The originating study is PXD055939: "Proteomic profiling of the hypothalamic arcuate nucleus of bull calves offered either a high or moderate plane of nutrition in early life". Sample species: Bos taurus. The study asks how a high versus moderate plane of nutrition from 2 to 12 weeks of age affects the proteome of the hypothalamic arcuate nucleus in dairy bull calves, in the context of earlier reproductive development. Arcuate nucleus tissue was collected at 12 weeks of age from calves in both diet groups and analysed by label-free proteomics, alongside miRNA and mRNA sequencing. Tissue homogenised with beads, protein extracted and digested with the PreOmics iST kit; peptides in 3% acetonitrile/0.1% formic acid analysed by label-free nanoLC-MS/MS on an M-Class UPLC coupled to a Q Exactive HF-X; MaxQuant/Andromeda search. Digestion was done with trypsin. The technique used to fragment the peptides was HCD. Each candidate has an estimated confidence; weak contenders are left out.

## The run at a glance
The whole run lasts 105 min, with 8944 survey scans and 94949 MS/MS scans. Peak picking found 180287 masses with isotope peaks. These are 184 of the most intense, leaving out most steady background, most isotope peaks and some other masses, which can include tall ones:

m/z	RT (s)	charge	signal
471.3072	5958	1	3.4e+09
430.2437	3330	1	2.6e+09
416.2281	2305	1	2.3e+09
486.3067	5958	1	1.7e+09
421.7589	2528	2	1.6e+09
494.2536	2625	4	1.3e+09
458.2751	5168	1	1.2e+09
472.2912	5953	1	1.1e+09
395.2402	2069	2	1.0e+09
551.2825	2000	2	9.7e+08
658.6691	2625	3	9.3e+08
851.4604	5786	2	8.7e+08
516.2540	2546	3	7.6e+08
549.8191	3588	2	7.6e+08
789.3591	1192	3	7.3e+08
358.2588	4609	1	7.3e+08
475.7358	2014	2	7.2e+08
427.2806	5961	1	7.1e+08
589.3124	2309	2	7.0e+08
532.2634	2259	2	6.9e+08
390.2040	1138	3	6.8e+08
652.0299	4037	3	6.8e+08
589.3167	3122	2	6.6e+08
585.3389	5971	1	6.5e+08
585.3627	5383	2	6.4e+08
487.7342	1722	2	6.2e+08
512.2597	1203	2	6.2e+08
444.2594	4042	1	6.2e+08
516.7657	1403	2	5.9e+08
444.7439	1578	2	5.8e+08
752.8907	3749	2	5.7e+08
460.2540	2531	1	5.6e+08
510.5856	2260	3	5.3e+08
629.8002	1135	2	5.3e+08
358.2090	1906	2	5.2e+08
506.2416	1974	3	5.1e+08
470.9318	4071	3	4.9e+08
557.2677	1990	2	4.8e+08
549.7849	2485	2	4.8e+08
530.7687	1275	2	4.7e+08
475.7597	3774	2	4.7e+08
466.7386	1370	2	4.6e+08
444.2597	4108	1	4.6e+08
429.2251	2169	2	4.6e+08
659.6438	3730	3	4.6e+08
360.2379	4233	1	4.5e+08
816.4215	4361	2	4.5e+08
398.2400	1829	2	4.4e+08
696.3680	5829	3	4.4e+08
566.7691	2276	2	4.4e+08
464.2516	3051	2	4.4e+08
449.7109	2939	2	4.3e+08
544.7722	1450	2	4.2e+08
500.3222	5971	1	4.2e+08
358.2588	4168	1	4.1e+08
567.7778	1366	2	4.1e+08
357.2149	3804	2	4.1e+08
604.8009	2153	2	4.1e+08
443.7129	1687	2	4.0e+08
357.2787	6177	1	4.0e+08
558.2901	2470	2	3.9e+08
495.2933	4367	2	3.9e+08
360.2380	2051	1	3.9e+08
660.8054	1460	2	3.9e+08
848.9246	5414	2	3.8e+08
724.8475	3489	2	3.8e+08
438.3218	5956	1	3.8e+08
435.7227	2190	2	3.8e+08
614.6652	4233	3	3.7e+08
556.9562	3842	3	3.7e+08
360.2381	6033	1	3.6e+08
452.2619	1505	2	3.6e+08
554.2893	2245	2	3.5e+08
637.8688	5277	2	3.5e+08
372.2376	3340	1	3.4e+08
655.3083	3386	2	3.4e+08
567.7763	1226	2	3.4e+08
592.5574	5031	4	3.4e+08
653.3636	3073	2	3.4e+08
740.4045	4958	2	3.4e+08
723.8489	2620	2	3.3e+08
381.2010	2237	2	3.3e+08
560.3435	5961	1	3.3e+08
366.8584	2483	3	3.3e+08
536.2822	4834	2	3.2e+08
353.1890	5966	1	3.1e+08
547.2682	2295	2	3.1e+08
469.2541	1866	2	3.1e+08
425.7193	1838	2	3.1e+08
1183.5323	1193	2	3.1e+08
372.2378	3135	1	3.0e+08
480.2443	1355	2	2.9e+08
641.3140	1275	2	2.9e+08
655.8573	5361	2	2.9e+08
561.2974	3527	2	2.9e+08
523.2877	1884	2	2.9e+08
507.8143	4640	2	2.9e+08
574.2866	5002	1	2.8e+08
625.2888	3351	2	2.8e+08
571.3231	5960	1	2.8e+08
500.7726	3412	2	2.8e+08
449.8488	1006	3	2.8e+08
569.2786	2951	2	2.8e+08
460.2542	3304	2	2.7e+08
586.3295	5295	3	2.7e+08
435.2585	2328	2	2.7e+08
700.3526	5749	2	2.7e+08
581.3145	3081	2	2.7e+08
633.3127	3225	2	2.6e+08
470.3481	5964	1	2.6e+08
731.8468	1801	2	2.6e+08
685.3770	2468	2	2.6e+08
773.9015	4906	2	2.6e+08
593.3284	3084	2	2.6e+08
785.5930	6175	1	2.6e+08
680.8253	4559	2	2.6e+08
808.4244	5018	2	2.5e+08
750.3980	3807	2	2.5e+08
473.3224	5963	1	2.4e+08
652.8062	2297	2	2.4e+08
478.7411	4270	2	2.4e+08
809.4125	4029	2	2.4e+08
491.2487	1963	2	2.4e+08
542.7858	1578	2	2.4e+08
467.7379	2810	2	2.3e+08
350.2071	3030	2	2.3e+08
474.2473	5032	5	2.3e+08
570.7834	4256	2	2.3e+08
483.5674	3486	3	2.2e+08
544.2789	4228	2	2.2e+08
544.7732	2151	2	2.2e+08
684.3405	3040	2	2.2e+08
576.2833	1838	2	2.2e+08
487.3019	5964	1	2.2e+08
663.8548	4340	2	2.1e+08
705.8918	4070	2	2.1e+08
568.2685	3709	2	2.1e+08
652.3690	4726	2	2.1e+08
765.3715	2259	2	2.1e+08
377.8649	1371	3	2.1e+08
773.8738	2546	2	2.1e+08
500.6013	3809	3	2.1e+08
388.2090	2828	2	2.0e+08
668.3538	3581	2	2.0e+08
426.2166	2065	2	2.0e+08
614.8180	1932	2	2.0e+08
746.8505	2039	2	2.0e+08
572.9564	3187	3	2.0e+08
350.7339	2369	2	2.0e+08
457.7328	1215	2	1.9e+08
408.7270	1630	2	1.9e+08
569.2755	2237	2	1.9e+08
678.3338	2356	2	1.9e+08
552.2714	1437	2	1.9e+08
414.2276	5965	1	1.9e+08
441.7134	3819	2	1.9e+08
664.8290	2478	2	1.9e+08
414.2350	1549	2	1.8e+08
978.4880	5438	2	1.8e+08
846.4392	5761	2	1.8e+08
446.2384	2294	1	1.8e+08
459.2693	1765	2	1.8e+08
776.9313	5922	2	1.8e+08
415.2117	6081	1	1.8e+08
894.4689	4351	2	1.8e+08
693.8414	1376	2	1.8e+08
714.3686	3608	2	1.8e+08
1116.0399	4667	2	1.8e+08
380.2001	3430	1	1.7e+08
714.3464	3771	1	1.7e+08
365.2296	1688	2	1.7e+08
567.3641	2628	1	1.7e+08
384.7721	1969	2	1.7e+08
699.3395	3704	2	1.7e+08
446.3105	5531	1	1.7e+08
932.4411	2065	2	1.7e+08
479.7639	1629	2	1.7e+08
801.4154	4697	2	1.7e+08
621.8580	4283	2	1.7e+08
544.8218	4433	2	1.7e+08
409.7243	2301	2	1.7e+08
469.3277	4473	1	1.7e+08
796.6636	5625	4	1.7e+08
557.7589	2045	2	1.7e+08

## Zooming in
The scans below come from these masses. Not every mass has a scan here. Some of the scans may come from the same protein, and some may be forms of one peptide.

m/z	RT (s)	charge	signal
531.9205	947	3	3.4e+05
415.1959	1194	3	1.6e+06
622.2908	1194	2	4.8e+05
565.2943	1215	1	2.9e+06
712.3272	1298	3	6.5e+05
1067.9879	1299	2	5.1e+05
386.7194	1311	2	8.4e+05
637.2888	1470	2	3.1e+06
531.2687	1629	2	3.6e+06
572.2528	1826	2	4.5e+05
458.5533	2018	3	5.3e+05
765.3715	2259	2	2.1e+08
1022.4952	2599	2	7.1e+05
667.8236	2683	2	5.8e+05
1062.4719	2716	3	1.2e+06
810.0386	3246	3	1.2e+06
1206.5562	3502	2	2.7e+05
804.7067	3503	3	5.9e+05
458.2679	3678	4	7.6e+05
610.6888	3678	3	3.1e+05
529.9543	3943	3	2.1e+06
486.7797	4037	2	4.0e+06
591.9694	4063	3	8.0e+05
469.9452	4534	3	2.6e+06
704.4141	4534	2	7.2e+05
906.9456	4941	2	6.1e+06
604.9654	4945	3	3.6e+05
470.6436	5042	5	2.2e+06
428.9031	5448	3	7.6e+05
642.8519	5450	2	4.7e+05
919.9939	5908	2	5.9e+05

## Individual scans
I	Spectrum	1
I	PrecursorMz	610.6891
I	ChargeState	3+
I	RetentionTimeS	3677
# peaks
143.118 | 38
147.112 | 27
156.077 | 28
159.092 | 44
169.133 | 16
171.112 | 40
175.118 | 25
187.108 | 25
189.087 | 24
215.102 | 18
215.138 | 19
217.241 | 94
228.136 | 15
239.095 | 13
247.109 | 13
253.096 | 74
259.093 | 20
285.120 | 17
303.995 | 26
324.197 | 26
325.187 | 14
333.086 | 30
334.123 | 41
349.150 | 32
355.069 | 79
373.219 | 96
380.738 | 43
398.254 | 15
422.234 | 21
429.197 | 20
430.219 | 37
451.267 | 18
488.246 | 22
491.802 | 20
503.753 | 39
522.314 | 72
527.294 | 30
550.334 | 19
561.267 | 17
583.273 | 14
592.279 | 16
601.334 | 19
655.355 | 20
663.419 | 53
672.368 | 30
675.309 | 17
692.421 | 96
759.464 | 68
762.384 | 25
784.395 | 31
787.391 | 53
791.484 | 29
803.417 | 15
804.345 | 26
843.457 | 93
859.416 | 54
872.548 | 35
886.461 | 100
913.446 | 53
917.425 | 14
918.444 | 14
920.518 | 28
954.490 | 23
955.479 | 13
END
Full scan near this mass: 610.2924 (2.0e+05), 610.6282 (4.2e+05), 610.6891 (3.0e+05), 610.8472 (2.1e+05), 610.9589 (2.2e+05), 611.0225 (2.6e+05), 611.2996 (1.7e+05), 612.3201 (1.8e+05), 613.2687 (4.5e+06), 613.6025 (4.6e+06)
Peptide matches:
1. ISHLVLPVQPENDLKK, 90%
Protein: Torsin-1A-interacting protein 1 (TOR1AIP1, F1N4E5)
Peak annotations:
- 843.457: y7
- 663.419: b6
- 380.738: b7^2
- 147.112: y1
- 954.490: y8-NH3
- 422.234: y7^2
- 550.334: b5
- 451.267: b4

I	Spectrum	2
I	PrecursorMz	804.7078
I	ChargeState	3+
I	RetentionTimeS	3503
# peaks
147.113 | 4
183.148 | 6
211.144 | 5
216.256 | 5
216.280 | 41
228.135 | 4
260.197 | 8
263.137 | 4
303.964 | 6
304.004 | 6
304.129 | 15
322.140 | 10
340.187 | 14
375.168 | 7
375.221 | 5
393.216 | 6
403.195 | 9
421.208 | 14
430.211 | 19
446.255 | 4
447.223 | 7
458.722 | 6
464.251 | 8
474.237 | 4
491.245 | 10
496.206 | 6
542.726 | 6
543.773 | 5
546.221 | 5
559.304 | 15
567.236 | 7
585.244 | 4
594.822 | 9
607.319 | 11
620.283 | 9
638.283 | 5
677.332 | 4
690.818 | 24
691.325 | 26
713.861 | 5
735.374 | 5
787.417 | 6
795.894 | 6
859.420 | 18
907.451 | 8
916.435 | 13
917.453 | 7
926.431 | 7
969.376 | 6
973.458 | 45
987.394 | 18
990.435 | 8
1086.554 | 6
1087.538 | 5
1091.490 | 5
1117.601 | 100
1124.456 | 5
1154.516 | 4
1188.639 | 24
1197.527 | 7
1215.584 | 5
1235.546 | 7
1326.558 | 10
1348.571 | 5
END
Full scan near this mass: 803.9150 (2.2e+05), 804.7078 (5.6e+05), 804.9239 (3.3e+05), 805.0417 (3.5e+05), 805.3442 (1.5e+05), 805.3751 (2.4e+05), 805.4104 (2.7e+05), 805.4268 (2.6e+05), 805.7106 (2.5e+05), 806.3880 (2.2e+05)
Peptide matches:
1. ETGPEAADSEPLELGGPAAESEQK, 99%
Protein: a variant or close relative of Hypoxia up-regulated protein 1 (HYOU1, A0A3Q1MJM1)
Peak annotations:
- 973.458: y10
- 691.325: y6
- 430.211: y8^2
- 859.420: y8
- 987.394: b10
- 340.187: internal EPL
- 421.208: y8-H2O^2
- 916.435: y9
- 1326.558: b13
- 491.245: y4
- 620.283: y5
- 567.236: b6-H2O
- 1197.527: b12
- 496.206: b5-H2O
- 458.722: y9^2
- 1086.554: y11
- 969.376: b10-H2O
- 1215.584: y12
- 543.773: y11^2
- 638.283: b7-H2O
- 147.113: y1
- 585.244: b6
- 228.135: internal LGG
Likely interfering peptide: ASYVAPLTAQPATYR, 2+, precursor 804.92. Ions: b3 322.140, y5 607.319, y6 735.374, y10 1117.601, y11 1188.639

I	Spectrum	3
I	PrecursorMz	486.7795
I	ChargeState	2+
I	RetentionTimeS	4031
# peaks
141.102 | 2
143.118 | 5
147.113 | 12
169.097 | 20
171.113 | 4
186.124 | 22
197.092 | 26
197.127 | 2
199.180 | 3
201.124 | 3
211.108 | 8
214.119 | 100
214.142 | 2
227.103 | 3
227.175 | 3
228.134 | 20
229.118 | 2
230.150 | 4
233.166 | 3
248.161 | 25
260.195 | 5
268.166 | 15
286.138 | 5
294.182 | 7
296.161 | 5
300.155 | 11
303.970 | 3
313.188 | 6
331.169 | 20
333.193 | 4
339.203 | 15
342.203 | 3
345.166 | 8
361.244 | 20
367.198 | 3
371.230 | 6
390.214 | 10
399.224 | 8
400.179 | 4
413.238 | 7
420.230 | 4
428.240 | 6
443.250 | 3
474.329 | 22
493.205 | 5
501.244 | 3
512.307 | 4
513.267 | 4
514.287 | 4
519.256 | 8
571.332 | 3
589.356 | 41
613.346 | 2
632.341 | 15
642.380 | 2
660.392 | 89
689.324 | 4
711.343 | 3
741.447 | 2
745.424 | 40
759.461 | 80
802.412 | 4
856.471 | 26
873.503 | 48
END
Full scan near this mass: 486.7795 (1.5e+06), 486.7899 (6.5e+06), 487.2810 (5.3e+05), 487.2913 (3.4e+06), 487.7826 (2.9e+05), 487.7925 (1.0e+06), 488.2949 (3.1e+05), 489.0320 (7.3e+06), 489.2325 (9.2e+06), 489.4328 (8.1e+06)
Peptide matches:
1. VQILEGWK, 99%
Protein: NAD(P)H dehydrogenase [quinone] 1 (NQO1, A0AAA9TJ11)
Peak annotations:
- 745.424: y6
- 228.134: b2
- 632.341: y5
- 147.113: y1
- 390.214: y3
- 211.108: b2-NH3
- 519.256: y4
- 428.240: y7-H2O^2
- 333.193: y2
- 501.244: y4-H2O
Likely interfering peptide: LIDGIVLTK, 2+, precursor 486.31. Ions: b2 227.175, y2 248.161, b3 342.203, y3 361.244, b4 399.224, b5 512.307

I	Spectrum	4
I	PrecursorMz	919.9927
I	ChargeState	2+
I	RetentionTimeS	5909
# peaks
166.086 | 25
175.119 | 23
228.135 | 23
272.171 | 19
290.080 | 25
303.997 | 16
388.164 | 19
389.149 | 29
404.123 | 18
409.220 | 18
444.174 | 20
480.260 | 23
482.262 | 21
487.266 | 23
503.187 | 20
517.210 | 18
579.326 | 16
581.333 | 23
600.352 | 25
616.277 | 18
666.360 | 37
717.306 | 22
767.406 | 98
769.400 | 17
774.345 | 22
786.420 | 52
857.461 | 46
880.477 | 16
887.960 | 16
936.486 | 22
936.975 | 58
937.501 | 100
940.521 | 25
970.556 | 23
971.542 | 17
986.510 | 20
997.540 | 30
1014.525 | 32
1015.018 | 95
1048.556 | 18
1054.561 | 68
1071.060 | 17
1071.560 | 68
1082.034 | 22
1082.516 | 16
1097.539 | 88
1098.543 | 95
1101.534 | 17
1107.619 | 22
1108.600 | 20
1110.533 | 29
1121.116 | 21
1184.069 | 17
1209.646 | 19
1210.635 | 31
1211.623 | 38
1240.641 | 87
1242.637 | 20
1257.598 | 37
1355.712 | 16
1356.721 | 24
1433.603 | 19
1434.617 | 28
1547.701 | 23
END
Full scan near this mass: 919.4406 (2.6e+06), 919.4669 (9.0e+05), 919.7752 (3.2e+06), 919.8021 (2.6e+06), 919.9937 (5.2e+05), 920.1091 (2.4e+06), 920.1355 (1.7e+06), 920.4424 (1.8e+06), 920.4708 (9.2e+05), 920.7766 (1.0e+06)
Peptide matches:
1. DILGTVWGGPANLEAVAR, 90%
Protein: Ethylmalonyl-CoA decarboxylase (ECHDC1, Q2HJD5)
Peak annotations:
- 767.406: b7-H2O
- 1240.641: y12
- 1054.561: y11
- 997.540: y10
- 940.521: y9
- 581.333: b6-H2O
- 175.119: y1
- 482.262: b5-H2O
Likely interfering peptide: LNC[Carbamidomethyl]EVLGVSVDSQFTHLAWINTPR, 3+, precursor 919.47. Ions: b2 228.135, y2 272.171, b3 388.164, b4 517.210, b5 616.277, y6 786.420, y7 857.461, y11 1355.712

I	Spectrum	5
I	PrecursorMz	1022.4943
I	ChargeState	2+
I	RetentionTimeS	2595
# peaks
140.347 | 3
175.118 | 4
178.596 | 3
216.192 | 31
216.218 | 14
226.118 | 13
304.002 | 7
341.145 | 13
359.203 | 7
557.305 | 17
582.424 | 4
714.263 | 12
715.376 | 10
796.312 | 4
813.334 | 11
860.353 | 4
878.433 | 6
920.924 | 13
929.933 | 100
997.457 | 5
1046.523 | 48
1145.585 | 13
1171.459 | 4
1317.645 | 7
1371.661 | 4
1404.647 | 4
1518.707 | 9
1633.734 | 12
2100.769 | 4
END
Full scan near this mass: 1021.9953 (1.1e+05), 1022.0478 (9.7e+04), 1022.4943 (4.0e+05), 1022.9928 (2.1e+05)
Peptide matches:
1. LAPQN[Deamidated]GGSGDVPAYGTPTPSR as its M+1 isotope, 90%
Protein: Torsin-1A-interacting protein 1 (TOR1AIP1, F1N4E5)
Peak annotations:
- 929.933: y19^2
- 1046.523: y10
- 557.305: y5
- 1145.585: y11
- 226.118: internal PQ
- 920.924: y19-H2O^2
- 341.145: internal PQN[Deamidated]
- 1633.734: y17
- 715.376: y7
- 1518.707: y16
- 1317.645: y13
- 359.203: y3
- 878.433: y8
- 997.457: b11
- 175.118: y1

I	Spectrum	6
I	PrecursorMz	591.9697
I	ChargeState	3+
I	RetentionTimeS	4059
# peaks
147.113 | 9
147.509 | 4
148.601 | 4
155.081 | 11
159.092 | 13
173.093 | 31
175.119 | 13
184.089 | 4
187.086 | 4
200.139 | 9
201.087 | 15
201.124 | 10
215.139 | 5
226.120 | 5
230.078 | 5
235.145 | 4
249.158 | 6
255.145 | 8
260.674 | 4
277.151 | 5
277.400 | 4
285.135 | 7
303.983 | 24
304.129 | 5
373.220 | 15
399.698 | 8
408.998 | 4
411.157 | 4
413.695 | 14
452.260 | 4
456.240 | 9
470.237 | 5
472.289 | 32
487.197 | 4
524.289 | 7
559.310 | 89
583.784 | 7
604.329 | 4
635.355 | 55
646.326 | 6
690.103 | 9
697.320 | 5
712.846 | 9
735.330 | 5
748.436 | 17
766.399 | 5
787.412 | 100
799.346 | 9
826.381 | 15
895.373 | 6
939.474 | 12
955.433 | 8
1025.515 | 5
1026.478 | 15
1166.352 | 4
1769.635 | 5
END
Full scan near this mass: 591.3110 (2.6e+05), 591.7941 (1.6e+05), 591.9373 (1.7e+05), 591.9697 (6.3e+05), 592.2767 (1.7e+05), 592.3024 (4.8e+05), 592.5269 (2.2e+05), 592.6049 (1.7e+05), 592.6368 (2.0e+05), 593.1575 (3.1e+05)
Peptide matches:
1. AEPEREGWALYVTPR, 99%
Protein: Torsin-1A-interacting protein 1 (TOR1AIP1, F1N4E5)
Peak annotations:
- 787.412: y13^2
- 635.355: y5
- 472.289: y4
- 173.093: a2
- 748.436: y6
- 201.087: b2
- 1026.478: b9
- 373.220: y3
- 175.119: y1
- 159.092: imm(W)
- 201.124: internal VT
- 955.433: b8
- 255.145: y2-NH3

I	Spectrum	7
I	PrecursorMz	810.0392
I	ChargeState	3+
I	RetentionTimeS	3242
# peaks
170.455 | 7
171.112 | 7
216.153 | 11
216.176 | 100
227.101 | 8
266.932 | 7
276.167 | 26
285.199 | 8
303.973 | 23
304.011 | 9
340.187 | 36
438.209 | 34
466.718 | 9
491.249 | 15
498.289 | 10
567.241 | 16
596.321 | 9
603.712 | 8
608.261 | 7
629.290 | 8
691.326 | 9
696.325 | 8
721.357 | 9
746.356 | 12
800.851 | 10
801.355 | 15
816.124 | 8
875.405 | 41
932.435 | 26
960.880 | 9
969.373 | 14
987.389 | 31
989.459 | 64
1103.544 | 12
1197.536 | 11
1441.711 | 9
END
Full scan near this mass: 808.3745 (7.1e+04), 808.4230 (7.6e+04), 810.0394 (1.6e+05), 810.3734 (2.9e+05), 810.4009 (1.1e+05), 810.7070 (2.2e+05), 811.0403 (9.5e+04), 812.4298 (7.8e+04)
Peptide matches:
1. ETGPEAADSEPLELGGP[Oxidation]AAESEQK, 40%
Protein: a variant or close relative of Hypoxia up-regulated protein 1 (HYOU1, A0A3Q1MJM1), if the peptide is right
Peak annotations:
- 989.459: y10
- 875.405: y8
- 340.187: internal EPL
- 438.209: y8^2
- 987.389: b10
- 932.435: y9
- 567.241: b6-H2O
- 491.249: y4
- 969.373: b10-H2O
- 1197.536: b12
- 466.718: y9^2
- 691.326: y6
- 1441.711: y14
- 721.357: y14^2
- 227.101: internal PE
- 171.112: internal LG

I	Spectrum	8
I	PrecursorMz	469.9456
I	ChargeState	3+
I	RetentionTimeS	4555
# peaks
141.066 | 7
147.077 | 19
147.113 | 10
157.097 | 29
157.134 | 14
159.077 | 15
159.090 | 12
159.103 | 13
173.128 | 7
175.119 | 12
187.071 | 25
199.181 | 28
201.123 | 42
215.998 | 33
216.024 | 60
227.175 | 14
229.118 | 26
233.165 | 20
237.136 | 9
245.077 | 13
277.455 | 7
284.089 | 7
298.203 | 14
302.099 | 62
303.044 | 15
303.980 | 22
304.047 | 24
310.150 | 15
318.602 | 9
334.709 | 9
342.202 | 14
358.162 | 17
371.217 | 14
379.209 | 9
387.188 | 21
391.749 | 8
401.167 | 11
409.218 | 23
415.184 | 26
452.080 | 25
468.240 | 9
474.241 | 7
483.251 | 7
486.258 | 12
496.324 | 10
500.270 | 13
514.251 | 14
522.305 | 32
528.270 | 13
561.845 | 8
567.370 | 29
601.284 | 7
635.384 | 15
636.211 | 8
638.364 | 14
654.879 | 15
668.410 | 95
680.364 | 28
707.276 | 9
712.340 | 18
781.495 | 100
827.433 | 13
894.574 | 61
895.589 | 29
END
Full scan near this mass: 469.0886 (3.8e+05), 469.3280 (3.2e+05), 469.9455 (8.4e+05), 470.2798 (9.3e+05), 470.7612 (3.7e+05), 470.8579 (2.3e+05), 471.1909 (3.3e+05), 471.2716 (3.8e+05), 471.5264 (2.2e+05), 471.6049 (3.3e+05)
Peptide matches:
1. VGEDILITAHVLK, 99%
Protein: Acyl-coenzyme A thioesterase 13 (ACOT13, F6QGE6)
Peak annotations:
- 781.495: y7
- 668.410: y6
- 302.099: internal GED
- 894.574: y8
- 157.097: b2
- 415.184: internal GEDI
- 409.218: internal TAHV
- 358.162: internal EDI
- 654.879: y12^2
- 310.150: internal TAH
- 342.202: internal DIL
- 514.251: b5
- 486.258: a5
- 401.167: b4
- 147.113: y1
- 496.324: y4
- 334.709: y6^2
- 561.845: y10^2
- 284.089: internal GED-H2O

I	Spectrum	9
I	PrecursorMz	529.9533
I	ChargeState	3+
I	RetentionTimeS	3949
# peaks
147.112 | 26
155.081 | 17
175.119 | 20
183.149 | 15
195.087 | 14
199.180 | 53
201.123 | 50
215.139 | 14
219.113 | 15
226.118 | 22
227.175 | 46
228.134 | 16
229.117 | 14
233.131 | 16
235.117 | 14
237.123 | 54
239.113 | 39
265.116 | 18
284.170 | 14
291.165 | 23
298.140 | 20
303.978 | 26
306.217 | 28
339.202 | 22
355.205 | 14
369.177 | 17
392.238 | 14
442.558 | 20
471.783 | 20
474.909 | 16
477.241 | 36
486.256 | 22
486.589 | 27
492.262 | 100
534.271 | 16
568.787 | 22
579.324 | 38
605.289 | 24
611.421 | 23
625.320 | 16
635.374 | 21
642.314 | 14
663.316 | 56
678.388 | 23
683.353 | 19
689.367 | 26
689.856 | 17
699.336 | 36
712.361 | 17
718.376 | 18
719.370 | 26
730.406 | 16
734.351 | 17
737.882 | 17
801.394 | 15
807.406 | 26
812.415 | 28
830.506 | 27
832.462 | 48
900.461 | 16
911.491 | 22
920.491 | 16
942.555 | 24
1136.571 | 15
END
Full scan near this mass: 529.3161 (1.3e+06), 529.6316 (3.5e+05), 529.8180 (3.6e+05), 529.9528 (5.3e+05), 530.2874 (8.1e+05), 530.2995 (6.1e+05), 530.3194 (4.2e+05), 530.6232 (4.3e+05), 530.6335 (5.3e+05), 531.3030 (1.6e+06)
Peptide matches:
1. LPGALSELSDLHAHK, 99%
Protein: Hemoglobin subunit alpha (HBA, P01966) (or a close relative)
Peak annotations:
- 492.262: y4
- 147.112: y1
- 689.367: y13^2
- 807.406: y7
- 226.118: internal PGA
- 568.787: y10^2
- 339.202: b4
- 737.882: y14^2
- 712.361: b14-H2O^2
- 920.491: y8
- 625.320: y11^2
- 183.149: a2
- 1136.571: y10
- 355.205: y3
- 284.170: y2

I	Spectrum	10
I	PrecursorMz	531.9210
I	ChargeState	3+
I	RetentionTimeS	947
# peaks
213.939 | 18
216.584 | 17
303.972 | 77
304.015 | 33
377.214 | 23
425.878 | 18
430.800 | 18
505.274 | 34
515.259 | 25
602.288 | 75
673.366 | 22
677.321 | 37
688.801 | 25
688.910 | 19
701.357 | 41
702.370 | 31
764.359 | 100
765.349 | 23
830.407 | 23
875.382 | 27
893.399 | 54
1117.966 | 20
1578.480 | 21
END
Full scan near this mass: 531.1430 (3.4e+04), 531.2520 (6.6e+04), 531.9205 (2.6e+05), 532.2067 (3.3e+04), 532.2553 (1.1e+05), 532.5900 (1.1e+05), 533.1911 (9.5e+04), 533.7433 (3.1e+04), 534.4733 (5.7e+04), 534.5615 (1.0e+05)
Peptide matches:
1. VRSGDSVESGDQTTR, 99%
Protein: Torsin-1A-interacting protein 1 (TOR1AIP1, F1N4E5)
Peak annotations:
- 764.359: y7
- 602.288: b6
- 893.399: y8
- 701.357: b7
- 677.321: y6
- 505.274: y4
- 875.382: y8-H2O
- 515.259: b5
- 830.407: b8
- 377.214: y3
- 673.366: a7

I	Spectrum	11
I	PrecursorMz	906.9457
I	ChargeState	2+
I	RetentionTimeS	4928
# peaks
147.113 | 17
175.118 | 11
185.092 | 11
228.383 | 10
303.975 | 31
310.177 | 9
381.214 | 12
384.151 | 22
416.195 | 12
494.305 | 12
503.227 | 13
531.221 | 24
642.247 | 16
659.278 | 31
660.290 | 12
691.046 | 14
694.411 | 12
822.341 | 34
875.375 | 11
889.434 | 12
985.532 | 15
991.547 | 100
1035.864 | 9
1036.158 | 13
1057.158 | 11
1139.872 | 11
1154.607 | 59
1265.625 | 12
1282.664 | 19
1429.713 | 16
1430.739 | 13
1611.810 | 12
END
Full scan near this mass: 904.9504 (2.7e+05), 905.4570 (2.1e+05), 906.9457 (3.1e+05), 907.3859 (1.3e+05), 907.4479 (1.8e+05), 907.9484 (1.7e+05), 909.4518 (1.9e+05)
Peptide matches:
1. DPGNFQYPAETVLAYK, 99%
Protein: NAD(P)H dehydrogenase [quinone] 1 (NQO1, A0AAA9TJ11)
Peak annotations:
- 991.547: y9
- 1154.607: y10
- 822.341: b7
- 659.278: b6
- 531.221: b5
- 384.151: b4
- 1282.664: y11
- 147.113: y1
- 642.247: b6-NH3
- 503.227: a5
- 381.214: y3
- 1265.625: y11-NH3
- 416.195: internal PGNF
- 694.411: y6
- 185.092: a2
- 310.177: y2

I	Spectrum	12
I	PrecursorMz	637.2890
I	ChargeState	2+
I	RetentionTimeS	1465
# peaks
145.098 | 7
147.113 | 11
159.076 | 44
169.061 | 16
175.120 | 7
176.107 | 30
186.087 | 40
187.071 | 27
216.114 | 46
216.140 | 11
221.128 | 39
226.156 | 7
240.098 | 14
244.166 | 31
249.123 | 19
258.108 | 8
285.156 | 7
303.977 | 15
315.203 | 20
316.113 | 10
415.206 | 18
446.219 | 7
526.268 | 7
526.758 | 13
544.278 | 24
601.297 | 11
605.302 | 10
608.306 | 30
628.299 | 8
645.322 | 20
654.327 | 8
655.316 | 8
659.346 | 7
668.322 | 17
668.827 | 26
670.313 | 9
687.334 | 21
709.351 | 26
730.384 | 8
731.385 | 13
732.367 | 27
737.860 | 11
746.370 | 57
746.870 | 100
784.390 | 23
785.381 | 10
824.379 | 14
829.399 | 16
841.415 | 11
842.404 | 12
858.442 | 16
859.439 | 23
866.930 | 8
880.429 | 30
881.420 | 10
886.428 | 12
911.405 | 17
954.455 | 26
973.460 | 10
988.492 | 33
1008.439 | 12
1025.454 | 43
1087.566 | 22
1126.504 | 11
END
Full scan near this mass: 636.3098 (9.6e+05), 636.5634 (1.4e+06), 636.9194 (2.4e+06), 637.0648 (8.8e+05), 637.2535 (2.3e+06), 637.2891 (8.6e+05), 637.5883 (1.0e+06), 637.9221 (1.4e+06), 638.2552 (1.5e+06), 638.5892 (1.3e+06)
Peptide matches:
1. FTNSDTPNSYK, 99%
Protein: Torsin-1A-interacting protein 1 (TOR1AIP1, F1N4E5)
Peak annotations:
- 1025.454: y9
- 221.128: a2
- 608.306: y5
- 709.351: y6
- 249.123: b2
- 911.405: y8
- 824.379: y7
- 147.113: y1
- 1126.504: y10

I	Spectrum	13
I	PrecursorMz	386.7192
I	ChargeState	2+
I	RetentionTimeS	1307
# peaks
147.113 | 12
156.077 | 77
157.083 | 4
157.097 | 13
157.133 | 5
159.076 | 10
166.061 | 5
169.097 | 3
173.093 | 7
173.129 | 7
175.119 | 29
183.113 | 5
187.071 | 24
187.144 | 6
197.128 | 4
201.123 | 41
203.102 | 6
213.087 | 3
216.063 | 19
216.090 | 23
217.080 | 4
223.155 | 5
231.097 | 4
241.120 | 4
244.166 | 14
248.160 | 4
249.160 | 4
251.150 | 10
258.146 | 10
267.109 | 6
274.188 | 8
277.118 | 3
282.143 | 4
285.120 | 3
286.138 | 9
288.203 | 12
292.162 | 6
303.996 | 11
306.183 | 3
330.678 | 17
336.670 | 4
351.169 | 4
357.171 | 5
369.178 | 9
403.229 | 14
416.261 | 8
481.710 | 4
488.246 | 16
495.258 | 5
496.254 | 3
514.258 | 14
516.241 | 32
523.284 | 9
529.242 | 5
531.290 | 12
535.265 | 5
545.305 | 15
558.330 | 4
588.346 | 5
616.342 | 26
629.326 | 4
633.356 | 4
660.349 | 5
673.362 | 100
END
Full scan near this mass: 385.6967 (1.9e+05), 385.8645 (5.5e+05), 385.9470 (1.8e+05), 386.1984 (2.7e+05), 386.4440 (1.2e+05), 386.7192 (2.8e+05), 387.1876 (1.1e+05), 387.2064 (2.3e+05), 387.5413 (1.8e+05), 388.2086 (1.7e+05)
Peptide matches:
1. VGAEQLR, 99%
Protein: Coronin-7 (CORO7, Q0V8F1)
Peak annotations:
- 673.362: y6
- 175.119: y1
- 616.342: y5
- 545.305: y4
- 157.097: b2
- 288.203: y2
- 416.261: y3

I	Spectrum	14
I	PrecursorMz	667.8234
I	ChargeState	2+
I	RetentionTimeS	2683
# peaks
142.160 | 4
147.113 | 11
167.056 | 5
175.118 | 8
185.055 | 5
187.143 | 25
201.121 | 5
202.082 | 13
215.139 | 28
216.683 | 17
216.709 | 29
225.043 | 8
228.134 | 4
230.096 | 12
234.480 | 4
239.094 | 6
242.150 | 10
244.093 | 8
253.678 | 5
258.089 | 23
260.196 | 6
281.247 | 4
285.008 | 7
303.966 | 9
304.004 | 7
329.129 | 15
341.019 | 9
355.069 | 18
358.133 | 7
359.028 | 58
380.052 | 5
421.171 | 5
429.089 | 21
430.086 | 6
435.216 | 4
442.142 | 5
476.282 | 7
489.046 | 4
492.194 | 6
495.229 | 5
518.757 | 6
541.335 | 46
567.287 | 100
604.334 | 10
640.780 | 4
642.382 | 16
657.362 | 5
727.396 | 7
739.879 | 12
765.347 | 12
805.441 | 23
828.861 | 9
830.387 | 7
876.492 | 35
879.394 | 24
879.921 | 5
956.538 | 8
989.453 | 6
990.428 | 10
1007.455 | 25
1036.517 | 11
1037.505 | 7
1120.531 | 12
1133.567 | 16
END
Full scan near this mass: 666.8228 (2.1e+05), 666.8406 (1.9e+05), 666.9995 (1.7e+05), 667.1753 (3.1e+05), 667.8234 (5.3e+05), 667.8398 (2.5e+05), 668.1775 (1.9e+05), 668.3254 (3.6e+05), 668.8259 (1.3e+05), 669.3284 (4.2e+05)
Peptide matches:
1. SNPC[Carbamidomethyl]AYTPPSLK, 99%
Protein: Protein phosphatase 1 regulatory subunit 1B (PPP1R1B, P07516)
Peak annotations:
- 567.287: y10^2
- 541.335: y5
- 876.492: y8
- 805.441: y7
- 642.382: y6
- 1133.567: y10
- 329.129: internal PC[Carbamidomethyl]A
- 202.082: b2
- 147.113: y1
- 1036.517: y9
- 518.757: y9^2
- 260.196: y2
- 492.194: internal PC[Carbamidomethyl]AY
- 185.055: b2-NH3
- 442.142: b4-NH3

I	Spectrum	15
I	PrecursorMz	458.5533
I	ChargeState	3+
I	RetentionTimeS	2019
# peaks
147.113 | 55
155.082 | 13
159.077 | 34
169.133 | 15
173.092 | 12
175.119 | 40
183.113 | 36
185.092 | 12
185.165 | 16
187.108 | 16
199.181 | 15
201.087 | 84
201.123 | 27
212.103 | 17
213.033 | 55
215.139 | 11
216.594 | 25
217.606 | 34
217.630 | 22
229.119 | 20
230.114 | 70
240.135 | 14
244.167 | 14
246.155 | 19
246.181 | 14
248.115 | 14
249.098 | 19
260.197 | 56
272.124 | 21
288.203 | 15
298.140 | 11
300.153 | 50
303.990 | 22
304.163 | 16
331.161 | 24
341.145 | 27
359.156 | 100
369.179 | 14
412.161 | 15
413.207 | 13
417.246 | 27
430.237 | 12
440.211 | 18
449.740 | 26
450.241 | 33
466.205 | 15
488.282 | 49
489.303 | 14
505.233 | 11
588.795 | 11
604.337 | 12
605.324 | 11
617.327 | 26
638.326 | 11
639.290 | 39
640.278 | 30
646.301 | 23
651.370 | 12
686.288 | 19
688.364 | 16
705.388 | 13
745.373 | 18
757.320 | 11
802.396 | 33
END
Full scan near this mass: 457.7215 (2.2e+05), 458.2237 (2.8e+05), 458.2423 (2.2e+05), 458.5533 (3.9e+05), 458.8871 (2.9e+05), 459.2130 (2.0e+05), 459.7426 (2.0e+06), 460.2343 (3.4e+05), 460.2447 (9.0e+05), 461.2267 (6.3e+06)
Peptide matches:
1. GHAAEYGAEALER, 99%
Protein: Hemoglobin subunit alpha (HBA, P01966) (or a close relative)
Peak annotations:
- 488.282: y4
- 175.119: y1
- 417.246: y3
- 617.327: y5
- 686.288: b7
- 304.163: y2
- 688.364: y6
- 466.205: b5
- 248.115: b3-H2O
- 757.320: b8

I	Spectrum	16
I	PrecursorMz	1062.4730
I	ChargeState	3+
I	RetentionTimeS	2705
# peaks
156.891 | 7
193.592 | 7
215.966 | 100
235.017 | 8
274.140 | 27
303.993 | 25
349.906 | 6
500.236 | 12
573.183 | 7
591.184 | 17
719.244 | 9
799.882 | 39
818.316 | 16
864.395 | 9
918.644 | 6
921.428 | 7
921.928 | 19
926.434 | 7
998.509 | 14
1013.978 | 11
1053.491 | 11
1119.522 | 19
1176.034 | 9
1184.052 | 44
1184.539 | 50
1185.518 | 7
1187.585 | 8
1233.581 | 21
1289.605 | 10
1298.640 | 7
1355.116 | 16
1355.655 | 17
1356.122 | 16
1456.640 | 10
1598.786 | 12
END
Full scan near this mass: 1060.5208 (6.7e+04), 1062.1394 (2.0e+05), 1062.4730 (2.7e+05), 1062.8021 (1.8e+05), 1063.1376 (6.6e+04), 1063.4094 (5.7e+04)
Peptide matches:
1. DGSSEDQVEDPALNEPGEEPQRPAHPEPGT as its M+1 isotope, 90%
Protein: Protein phosphatase 1 regulatory subunit 1B (PPP1R1B, P07516)
Peak annotations:
- 1184.052: y22^2
- 799.882: y15^2
- 274.140: y3
- 1233.581: y23^2
- 1119.522: y21^2
- 921.928: y17^2 isotope
- 591.184: b6
- 818.316: b8
- 1355.116: y25^2
- 500.236: y5
- 1598.786: y15
- 1053.491: y20-NH3^2
- 864.395: y16^2
- 719.244: b7
- 921.428: y17^2
- 573.183: b6-H2O

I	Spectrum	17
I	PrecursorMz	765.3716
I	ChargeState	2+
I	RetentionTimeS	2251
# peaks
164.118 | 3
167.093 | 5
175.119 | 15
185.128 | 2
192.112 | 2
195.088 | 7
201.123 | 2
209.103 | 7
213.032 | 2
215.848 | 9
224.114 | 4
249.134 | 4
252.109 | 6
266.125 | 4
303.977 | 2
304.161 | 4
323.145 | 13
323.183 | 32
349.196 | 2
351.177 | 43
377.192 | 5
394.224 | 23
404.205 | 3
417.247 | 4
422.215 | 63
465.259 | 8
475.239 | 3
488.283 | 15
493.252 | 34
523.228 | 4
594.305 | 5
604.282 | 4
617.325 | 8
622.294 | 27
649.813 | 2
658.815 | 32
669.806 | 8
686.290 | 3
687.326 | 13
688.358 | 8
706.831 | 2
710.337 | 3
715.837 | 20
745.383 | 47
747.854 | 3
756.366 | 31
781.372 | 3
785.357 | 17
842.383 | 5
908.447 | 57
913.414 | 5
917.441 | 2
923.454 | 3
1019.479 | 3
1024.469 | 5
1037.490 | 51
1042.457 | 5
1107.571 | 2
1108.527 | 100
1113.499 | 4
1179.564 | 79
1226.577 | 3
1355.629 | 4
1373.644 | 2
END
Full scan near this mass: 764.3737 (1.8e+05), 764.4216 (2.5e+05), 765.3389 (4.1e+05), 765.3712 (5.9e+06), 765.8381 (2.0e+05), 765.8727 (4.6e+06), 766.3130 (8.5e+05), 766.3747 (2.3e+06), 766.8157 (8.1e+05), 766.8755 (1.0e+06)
Against scan 15, this peptide measures about 156.09 Da heavier. Shared peaks include scan 15's y1, y2, y3, y4, y5 and y6. Shifted by that mass: that scan's b5 to 622.294 (b7 here), b7 to 842.383 (b9 here), b8 to 913.414 (b10 here).
Peptide matches:
1. VGGHAAEYGAEALER, 99%
Protein: Hemoglobin subunit alpha (HBA, P01966) (or a close relative)
Peak annotations:
- 1108.527: y10
- 1179.564: y11
- 422.215: b5
- 908.447: y8
- 1037.490: y9
- 745.383: y7
- 351.177: b4
- 493.252: b6
- 323.183: a4
- 658.815: y12^2
- 756.366: prec-H2O^2
- 622.294: b7
- 715.837: y14^2
- 785.357: b8
- 175.119: y1
- 488.283: y4
- 687.326: y13^2
- 323.145: internal GGHA
- 688.358: y6
- 617.325: y5
- 465.259: a6
- 209.103: internal HA
- 195.088: internal GH
- 252.109: internal GGH
- 167.093: internal GH-CO
- 1042.457: b11
- 842.383: b9
- 913.414: b10
- 304.161: y2
- 604.282: b7-H2O
- 1113.499: b12
- 1355.629: b14
- 266.125: internal GHA
- 417.247: y3
- 1019.479: y9-H2O
- 475.239: b6-H2O
- 404.205: b5-H2O
- 1226.577: b13
- 185.128: internal AL
- 649.813: y12-H2O^2
- 1373.644: y13
- 706.831: y14-H2O^2

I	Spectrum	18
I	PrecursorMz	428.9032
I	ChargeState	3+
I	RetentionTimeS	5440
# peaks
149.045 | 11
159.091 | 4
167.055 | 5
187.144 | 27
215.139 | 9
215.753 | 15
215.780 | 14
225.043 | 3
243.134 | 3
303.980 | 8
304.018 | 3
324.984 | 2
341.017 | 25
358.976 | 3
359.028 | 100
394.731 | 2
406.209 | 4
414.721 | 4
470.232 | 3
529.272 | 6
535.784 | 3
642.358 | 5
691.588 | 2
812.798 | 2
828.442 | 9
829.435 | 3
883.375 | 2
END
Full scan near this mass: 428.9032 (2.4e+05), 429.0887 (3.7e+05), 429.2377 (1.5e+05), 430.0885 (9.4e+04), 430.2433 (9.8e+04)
Peptide matches:
1. TLLEWLTHSGK, 90%
Protein: Acyl-coenzyme A thioesterase 13 (ACOT13, F6QGE6)
Peak annotations:
- 187.144: a2
- 215.139: b2
- 828.442: y7
- 529.272: y5
- 642.358: y6
- 406.209: y7-NH3^2
- 159.091: imm(W)
- 414.721: y7^2
- 535.784: y9^2
- 470.232: y8-H2O^2

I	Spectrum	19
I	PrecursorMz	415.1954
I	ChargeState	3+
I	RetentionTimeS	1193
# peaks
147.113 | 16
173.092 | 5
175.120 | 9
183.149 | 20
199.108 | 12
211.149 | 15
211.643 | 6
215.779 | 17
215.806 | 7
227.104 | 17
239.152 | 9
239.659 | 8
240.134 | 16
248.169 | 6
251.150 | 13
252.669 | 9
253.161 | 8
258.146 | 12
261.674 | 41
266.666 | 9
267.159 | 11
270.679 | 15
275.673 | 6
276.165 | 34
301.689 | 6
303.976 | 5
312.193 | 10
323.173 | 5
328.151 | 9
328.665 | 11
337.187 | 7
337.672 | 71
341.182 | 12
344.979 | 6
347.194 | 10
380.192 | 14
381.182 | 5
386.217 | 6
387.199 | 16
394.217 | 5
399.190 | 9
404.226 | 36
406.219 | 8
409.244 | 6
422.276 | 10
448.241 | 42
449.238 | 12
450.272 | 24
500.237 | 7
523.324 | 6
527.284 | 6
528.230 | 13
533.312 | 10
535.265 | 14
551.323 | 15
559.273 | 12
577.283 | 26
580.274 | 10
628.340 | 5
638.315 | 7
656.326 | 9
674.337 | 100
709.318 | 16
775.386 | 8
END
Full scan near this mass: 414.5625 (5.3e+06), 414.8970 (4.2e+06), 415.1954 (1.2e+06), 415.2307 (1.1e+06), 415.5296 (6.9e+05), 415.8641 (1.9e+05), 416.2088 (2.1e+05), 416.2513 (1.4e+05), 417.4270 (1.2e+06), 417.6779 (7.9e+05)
Peptide matches:
1. LHEAEEMQTR, 99%
Protein: Torsin-1A-interacting protein 1 (TOR1AIP1, F1N4E5)
Peak annotations:
- 404.226: y3
- 276.165: y2
- 387.199: y3-NH3
- 709.318: b6
- 535.265: y4
- 380.192: b3
- 251.150: b2
- 580.274: b5
- 175.120: y1
- 386.217: y3-H2O
Likely interfering peptide: QKPITPETAEK, 3+, precursor 414.56. Ions: y1 147.113, y3 347.194, y4 448.241, y5 577.283, y6 674.337, y7 775.386

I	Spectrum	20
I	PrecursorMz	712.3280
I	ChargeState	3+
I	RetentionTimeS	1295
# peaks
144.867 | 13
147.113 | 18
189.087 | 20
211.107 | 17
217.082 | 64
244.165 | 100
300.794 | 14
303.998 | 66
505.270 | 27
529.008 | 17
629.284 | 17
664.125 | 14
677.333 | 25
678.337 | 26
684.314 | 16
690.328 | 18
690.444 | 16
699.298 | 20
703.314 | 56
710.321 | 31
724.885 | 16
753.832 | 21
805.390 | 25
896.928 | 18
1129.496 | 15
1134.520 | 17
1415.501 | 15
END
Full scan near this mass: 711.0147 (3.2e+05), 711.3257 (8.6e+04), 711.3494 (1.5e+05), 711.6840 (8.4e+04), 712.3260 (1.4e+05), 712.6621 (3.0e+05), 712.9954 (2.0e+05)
Peptide matches:
1. SELGNQSPSTSNQQM[Oxidation]TGQPK, 90%
Protein: Torsin-1A-interacting protein 1 (TOR1AIP1, F1N4E5)
Peak annotations:
- 244.165: y2
- 217.082: b2
- 710.321: y13^2
- 805.390: y7
- 677.333: y6
- 753.832: y14^2
- 699.298: b7-NH3
- 189.087: a2
- 147.113: y1
- 629.284: b6
- 1134.520: y10

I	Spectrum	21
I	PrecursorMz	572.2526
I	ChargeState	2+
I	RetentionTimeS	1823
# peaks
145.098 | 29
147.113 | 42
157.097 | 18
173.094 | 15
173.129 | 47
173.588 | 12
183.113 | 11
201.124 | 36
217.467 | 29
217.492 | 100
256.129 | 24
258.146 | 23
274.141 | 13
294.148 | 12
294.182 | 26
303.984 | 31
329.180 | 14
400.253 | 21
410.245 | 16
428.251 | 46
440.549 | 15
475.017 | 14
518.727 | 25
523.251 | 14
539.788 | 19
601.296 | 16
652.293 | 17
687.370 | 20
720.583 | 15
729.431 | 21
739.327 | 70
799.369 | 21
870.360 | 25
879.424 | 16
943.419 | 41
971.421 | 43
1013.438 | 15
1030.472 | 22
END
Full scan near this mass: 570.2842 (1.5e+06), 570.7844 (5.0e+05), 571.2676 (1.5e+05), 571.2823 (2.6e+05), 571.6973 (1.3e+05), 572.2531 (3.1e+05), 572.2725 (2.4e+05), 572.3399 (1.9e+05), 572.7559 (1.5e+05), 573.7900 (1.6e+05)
Peptide matches:
1. ATTMSENDFK, 99%
Protein: Junctional adhesion molecule B (JAM2, A4IFI9)
Peak annotations:
- 739.327: y6
- 971.421: y8
- 147.113: y1
- 145.098: a2
- 294.182: y2
- 870.360: y7
- 256.129: b3-H2O
- 652.293: y5
- 173.094: b2
- 523.251: y4
- 274.141: b3

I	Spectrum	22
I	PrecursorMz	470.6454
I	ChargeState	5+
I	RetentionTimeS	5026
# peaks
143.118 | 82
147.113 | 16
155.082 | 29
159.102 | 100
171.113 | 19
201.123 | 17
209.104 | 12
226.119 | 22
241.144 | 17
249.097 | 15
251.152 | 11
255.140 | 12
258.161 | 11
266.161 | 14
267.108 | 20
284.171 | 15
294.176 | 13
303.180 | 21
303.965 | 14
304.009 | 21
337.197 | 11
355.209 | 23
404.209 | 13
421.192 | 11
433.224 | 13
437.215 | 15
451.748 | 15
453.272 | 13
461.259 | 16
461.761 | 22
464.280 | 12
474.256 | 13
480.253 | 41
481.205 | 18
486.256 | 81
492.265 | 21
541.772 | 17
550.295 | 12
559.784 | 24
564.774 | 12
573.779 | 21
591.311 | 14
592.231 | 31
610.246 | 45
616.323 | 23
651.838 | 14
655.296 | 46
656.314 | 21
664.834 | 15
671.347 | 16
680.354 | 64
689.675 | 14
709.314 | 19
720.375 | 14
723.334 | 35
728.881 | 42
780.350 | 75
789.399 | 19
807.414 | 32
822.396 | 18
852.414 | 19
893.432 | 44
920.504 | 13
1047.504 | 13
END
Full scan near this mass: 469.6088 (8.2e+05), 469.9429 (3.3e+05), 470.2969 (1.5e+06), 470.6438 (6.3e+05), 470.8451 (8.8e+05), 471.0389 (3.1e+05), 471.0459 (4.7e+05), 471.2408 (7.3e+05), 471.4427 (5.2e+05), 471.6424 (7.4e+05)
Peptide matches:
1. AVEHLDDLPGALSE[Dehydrated]LSDLHAHK, 50%
2. AVEHLDDLPGALS[Dehydrated]ELSDLHAHK, 35%
The site of the modification is ambiguous.
Protein: Hemoglobin subunit alpha (HBA, P01966) (or a close relative)
Peak annotations under the best match:
- 143.118: a2
- 486.256: y14^3
- 780.350: b7
- 680.354: y13^2
- 893.432: b8
- 728.881: y14^2
- 807.414: y7
- 155.082: internal PG
- 559.784: b11^2
- 355.209: y3
- 616.323: b12^2
- 226.119: internal PGA
- 492.265: y4
- 303.180: y5^2
- 267.108: internal EH
- 171.113: b2
- 789.399: y7-H2O
- 481.205: internal HLDD
- 201.123: internal LS
- 671.347: y13-H2O^2
- 147.113: y1
- 284.171: y2
- 249.097: internal EH-H2O
- 451.748: y8-H2O^2
- 437.215: b4
- 651.838: y12^2
- 720.375: y6
- 266.161: y2-H2O
- 474.256: y4-H2O
- 404.209: y7^2
- 920.504: y8
- 1047.504: b10
- 209.104: internal HA
- 550.295: b5
- 251.152: internal HL
- 337.197: y3-H2O

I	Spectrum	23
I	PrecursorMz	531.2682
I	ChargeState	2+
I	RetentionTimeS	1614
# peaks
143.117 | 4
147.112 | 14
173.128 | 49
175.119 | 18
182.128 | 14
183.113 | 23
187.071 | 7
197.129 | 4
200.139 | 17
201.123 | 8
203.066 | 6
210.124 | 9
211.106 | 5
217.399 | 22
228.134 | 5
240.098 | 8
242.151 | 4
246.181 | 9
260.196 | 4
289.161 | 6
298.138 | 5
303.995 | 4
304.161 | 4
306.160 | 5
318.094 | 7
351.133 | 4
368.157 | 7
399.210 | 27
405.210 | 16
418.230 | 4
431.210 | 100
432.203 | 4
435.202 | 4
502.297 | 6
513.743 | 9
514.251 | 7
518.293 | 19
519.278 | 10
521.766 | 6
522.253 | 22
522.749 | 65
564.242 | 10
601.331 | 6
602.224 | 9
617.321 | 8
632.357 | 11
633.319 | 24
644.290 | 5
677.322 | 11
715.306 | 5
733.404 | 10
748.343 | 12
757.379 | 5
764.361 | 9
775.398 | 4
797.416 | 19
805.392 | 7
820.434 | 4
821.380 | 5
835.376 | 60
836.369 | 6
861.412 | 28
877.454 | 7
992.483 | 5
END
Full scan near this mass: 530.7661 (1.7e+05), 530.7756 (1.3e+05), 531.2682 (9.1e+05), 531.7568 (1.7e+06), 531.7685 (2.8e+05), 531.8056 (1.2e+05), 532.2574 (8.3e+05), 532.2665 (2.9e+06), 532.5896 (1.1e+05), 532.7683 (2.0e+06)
Peptide matches:
1. SIPM[Oxidation]DNQIK, 99%
Protein: NAD(P)H dehydrogenase [quinone] 1 (NQO1, A0AAA9TJ11)
Peak annotations:
- 431.210: y7^2
- 522.749: prec-NH3^2
- 173.128: a2
- 861.412: y7
- 399.210: y7-CH4SO^2
- 183.113: b2-H2O
- 797.416: y7-CH4SO
- 147.112: y1
- 764.361: y6
- 602.224: internal PM[Oxidation]DNQ
- 201.123: b2
- 617.321: y5
- 502.297: y4
- 715.306: internal PM[Oxidation]DNQI
- 260.196: y2
Likely interfering peptide: QVSDDLTER, 2+, precursor 531.76. Ions: y1 175.119, b2 228.134, y2 304.161, y3 405.210, y4 518.293, y5 633.319, y6 748.343, y7 835.376

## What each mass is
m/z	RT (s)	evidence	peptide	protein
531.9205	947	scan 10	VRSGDSVESGDQTTR	TOR1AIP1
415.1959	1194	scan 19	LHEAEEMQTR	TOR1AIP1
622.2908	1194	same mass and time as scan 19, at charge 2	LHEAEEMQTR	TOR1AIP1
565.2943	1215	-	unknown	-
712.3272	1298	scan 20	SELGNQSPSTSNQQM[Oxidation]TGQPK	TOR1AIP1
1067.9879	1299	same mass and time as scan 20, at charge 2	SELGNQSPSTSNQQM[Oxidation]TGQPK	TOR1AIP1
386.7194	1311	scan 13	VGAEQLR	CORO7
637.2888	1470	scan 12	FTNSDTPNSYK	TOR1AIP1
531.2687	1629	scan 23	SIPM[Oxidation]DNQIK	NQO1
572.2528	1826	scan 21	ATTMSENDFK	JAM2
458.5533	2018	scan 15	GHAAEYGAEALER	HBA (or a close relative)
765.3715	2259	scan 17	VGGHAAEYGAEALER	HBA (or a close relative)
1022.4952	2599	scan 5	LAPQN[Deamidated]GGSGDVPAYGTPTPSR as its M+1 isotope	TOR1AIP1
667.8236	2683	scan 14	SNPC[Carbamidomethyl]AYTPPSLK	PPP1R1B
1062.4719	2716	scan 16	DGSSEDQVEDPALNEPGEEPQRPAHPEPGT as its M+1 isotope	PPP1R1B
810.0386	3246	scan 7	ETGPEAADSEPLELGGP[Oxidation]AAESEQK (only a guess)	a variant or close relative of HYOU1, if the peptide is right
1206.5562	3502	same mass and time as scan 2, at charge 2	ETGPEAADSEPLELGGPAAESEQK	a variant or close relative of HYOU1
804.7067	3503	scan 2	ETGPEAADSEPLELGGPAAESEQK	a variant or close relative of HYOU1
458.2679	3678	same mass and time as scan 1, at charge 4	ISHLVLPVQPENDLKK	TOR1AIP1
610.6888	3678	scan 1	ISHLVLPVQPENDLKK	TOR1AIP1
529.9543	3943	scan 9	LPGALSELSDLHAHK	HBA (or a close relative)
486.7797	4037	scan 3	VQILEGWK	NQO1
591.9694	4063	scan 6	AEPEREGWALYVTPR	TOR1AIP1
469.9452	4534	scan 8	VGEDILITAHVLK	ACOT13
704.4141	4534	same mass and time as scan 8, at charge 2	VGEDILITAHVLK	ACOT13
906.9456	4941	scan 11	DPGNFQYPAETVLAYK	NQO1
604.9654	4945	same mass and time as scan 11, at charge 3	DPGNFQYPAETVLAYK	NQO1
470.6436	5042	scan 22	AVEHLDDLPGALSE[Dehydrated]LSDLHAHK (site uncertain)	HBA (or a close relative)
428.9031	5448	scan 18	TLLEWLTHSGK	ACOT13
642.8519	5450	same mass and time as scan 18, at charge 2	TLLEWLTHSGK	ACOT13
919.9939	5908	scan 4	DILGTVWGGPANLEAVAR	ECHDC1

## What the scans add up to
- Scans 1, 5, 6, 10, 12, 19 and 20: 7 peptides of Torsin-1A-interacting protein 1 (TOR1AIP1, F1N4E5). These scans cover residues 8-22, 32-52, 117-126, 239-253, 326-345, 557-567 and 581-596 of its 600 residues.
- Scans 3, 11 and 23: 3 peptides of NAD(P)H dehydrogenase [quinone] 1 (NQO1, A0AAA9TJ11). These scans cover residues 97-112, 237-244 and 298-306 of its 309 residues.
- Scans 8 and 18: 2 peptides of Acyl-coenzyme A thioesterase 13 (ACOT13, F6QGE6). These scans cover residues 90-100 and 179-191 of its 236 residues.
- Scans 9, 15, 17 and 22: 4 peptides of Hemoglobin subunit alpha (HBA, P01966). These scans cover residues 18-32 and 70-91 of its 142 residues.
- Scans 14 and 16: 2 peptides of Protein phosphatase 1 regulatory subunit 1B (PPP1R1B, P07516). These scans cover residues 69-80 and 173-202 of its 202 residues.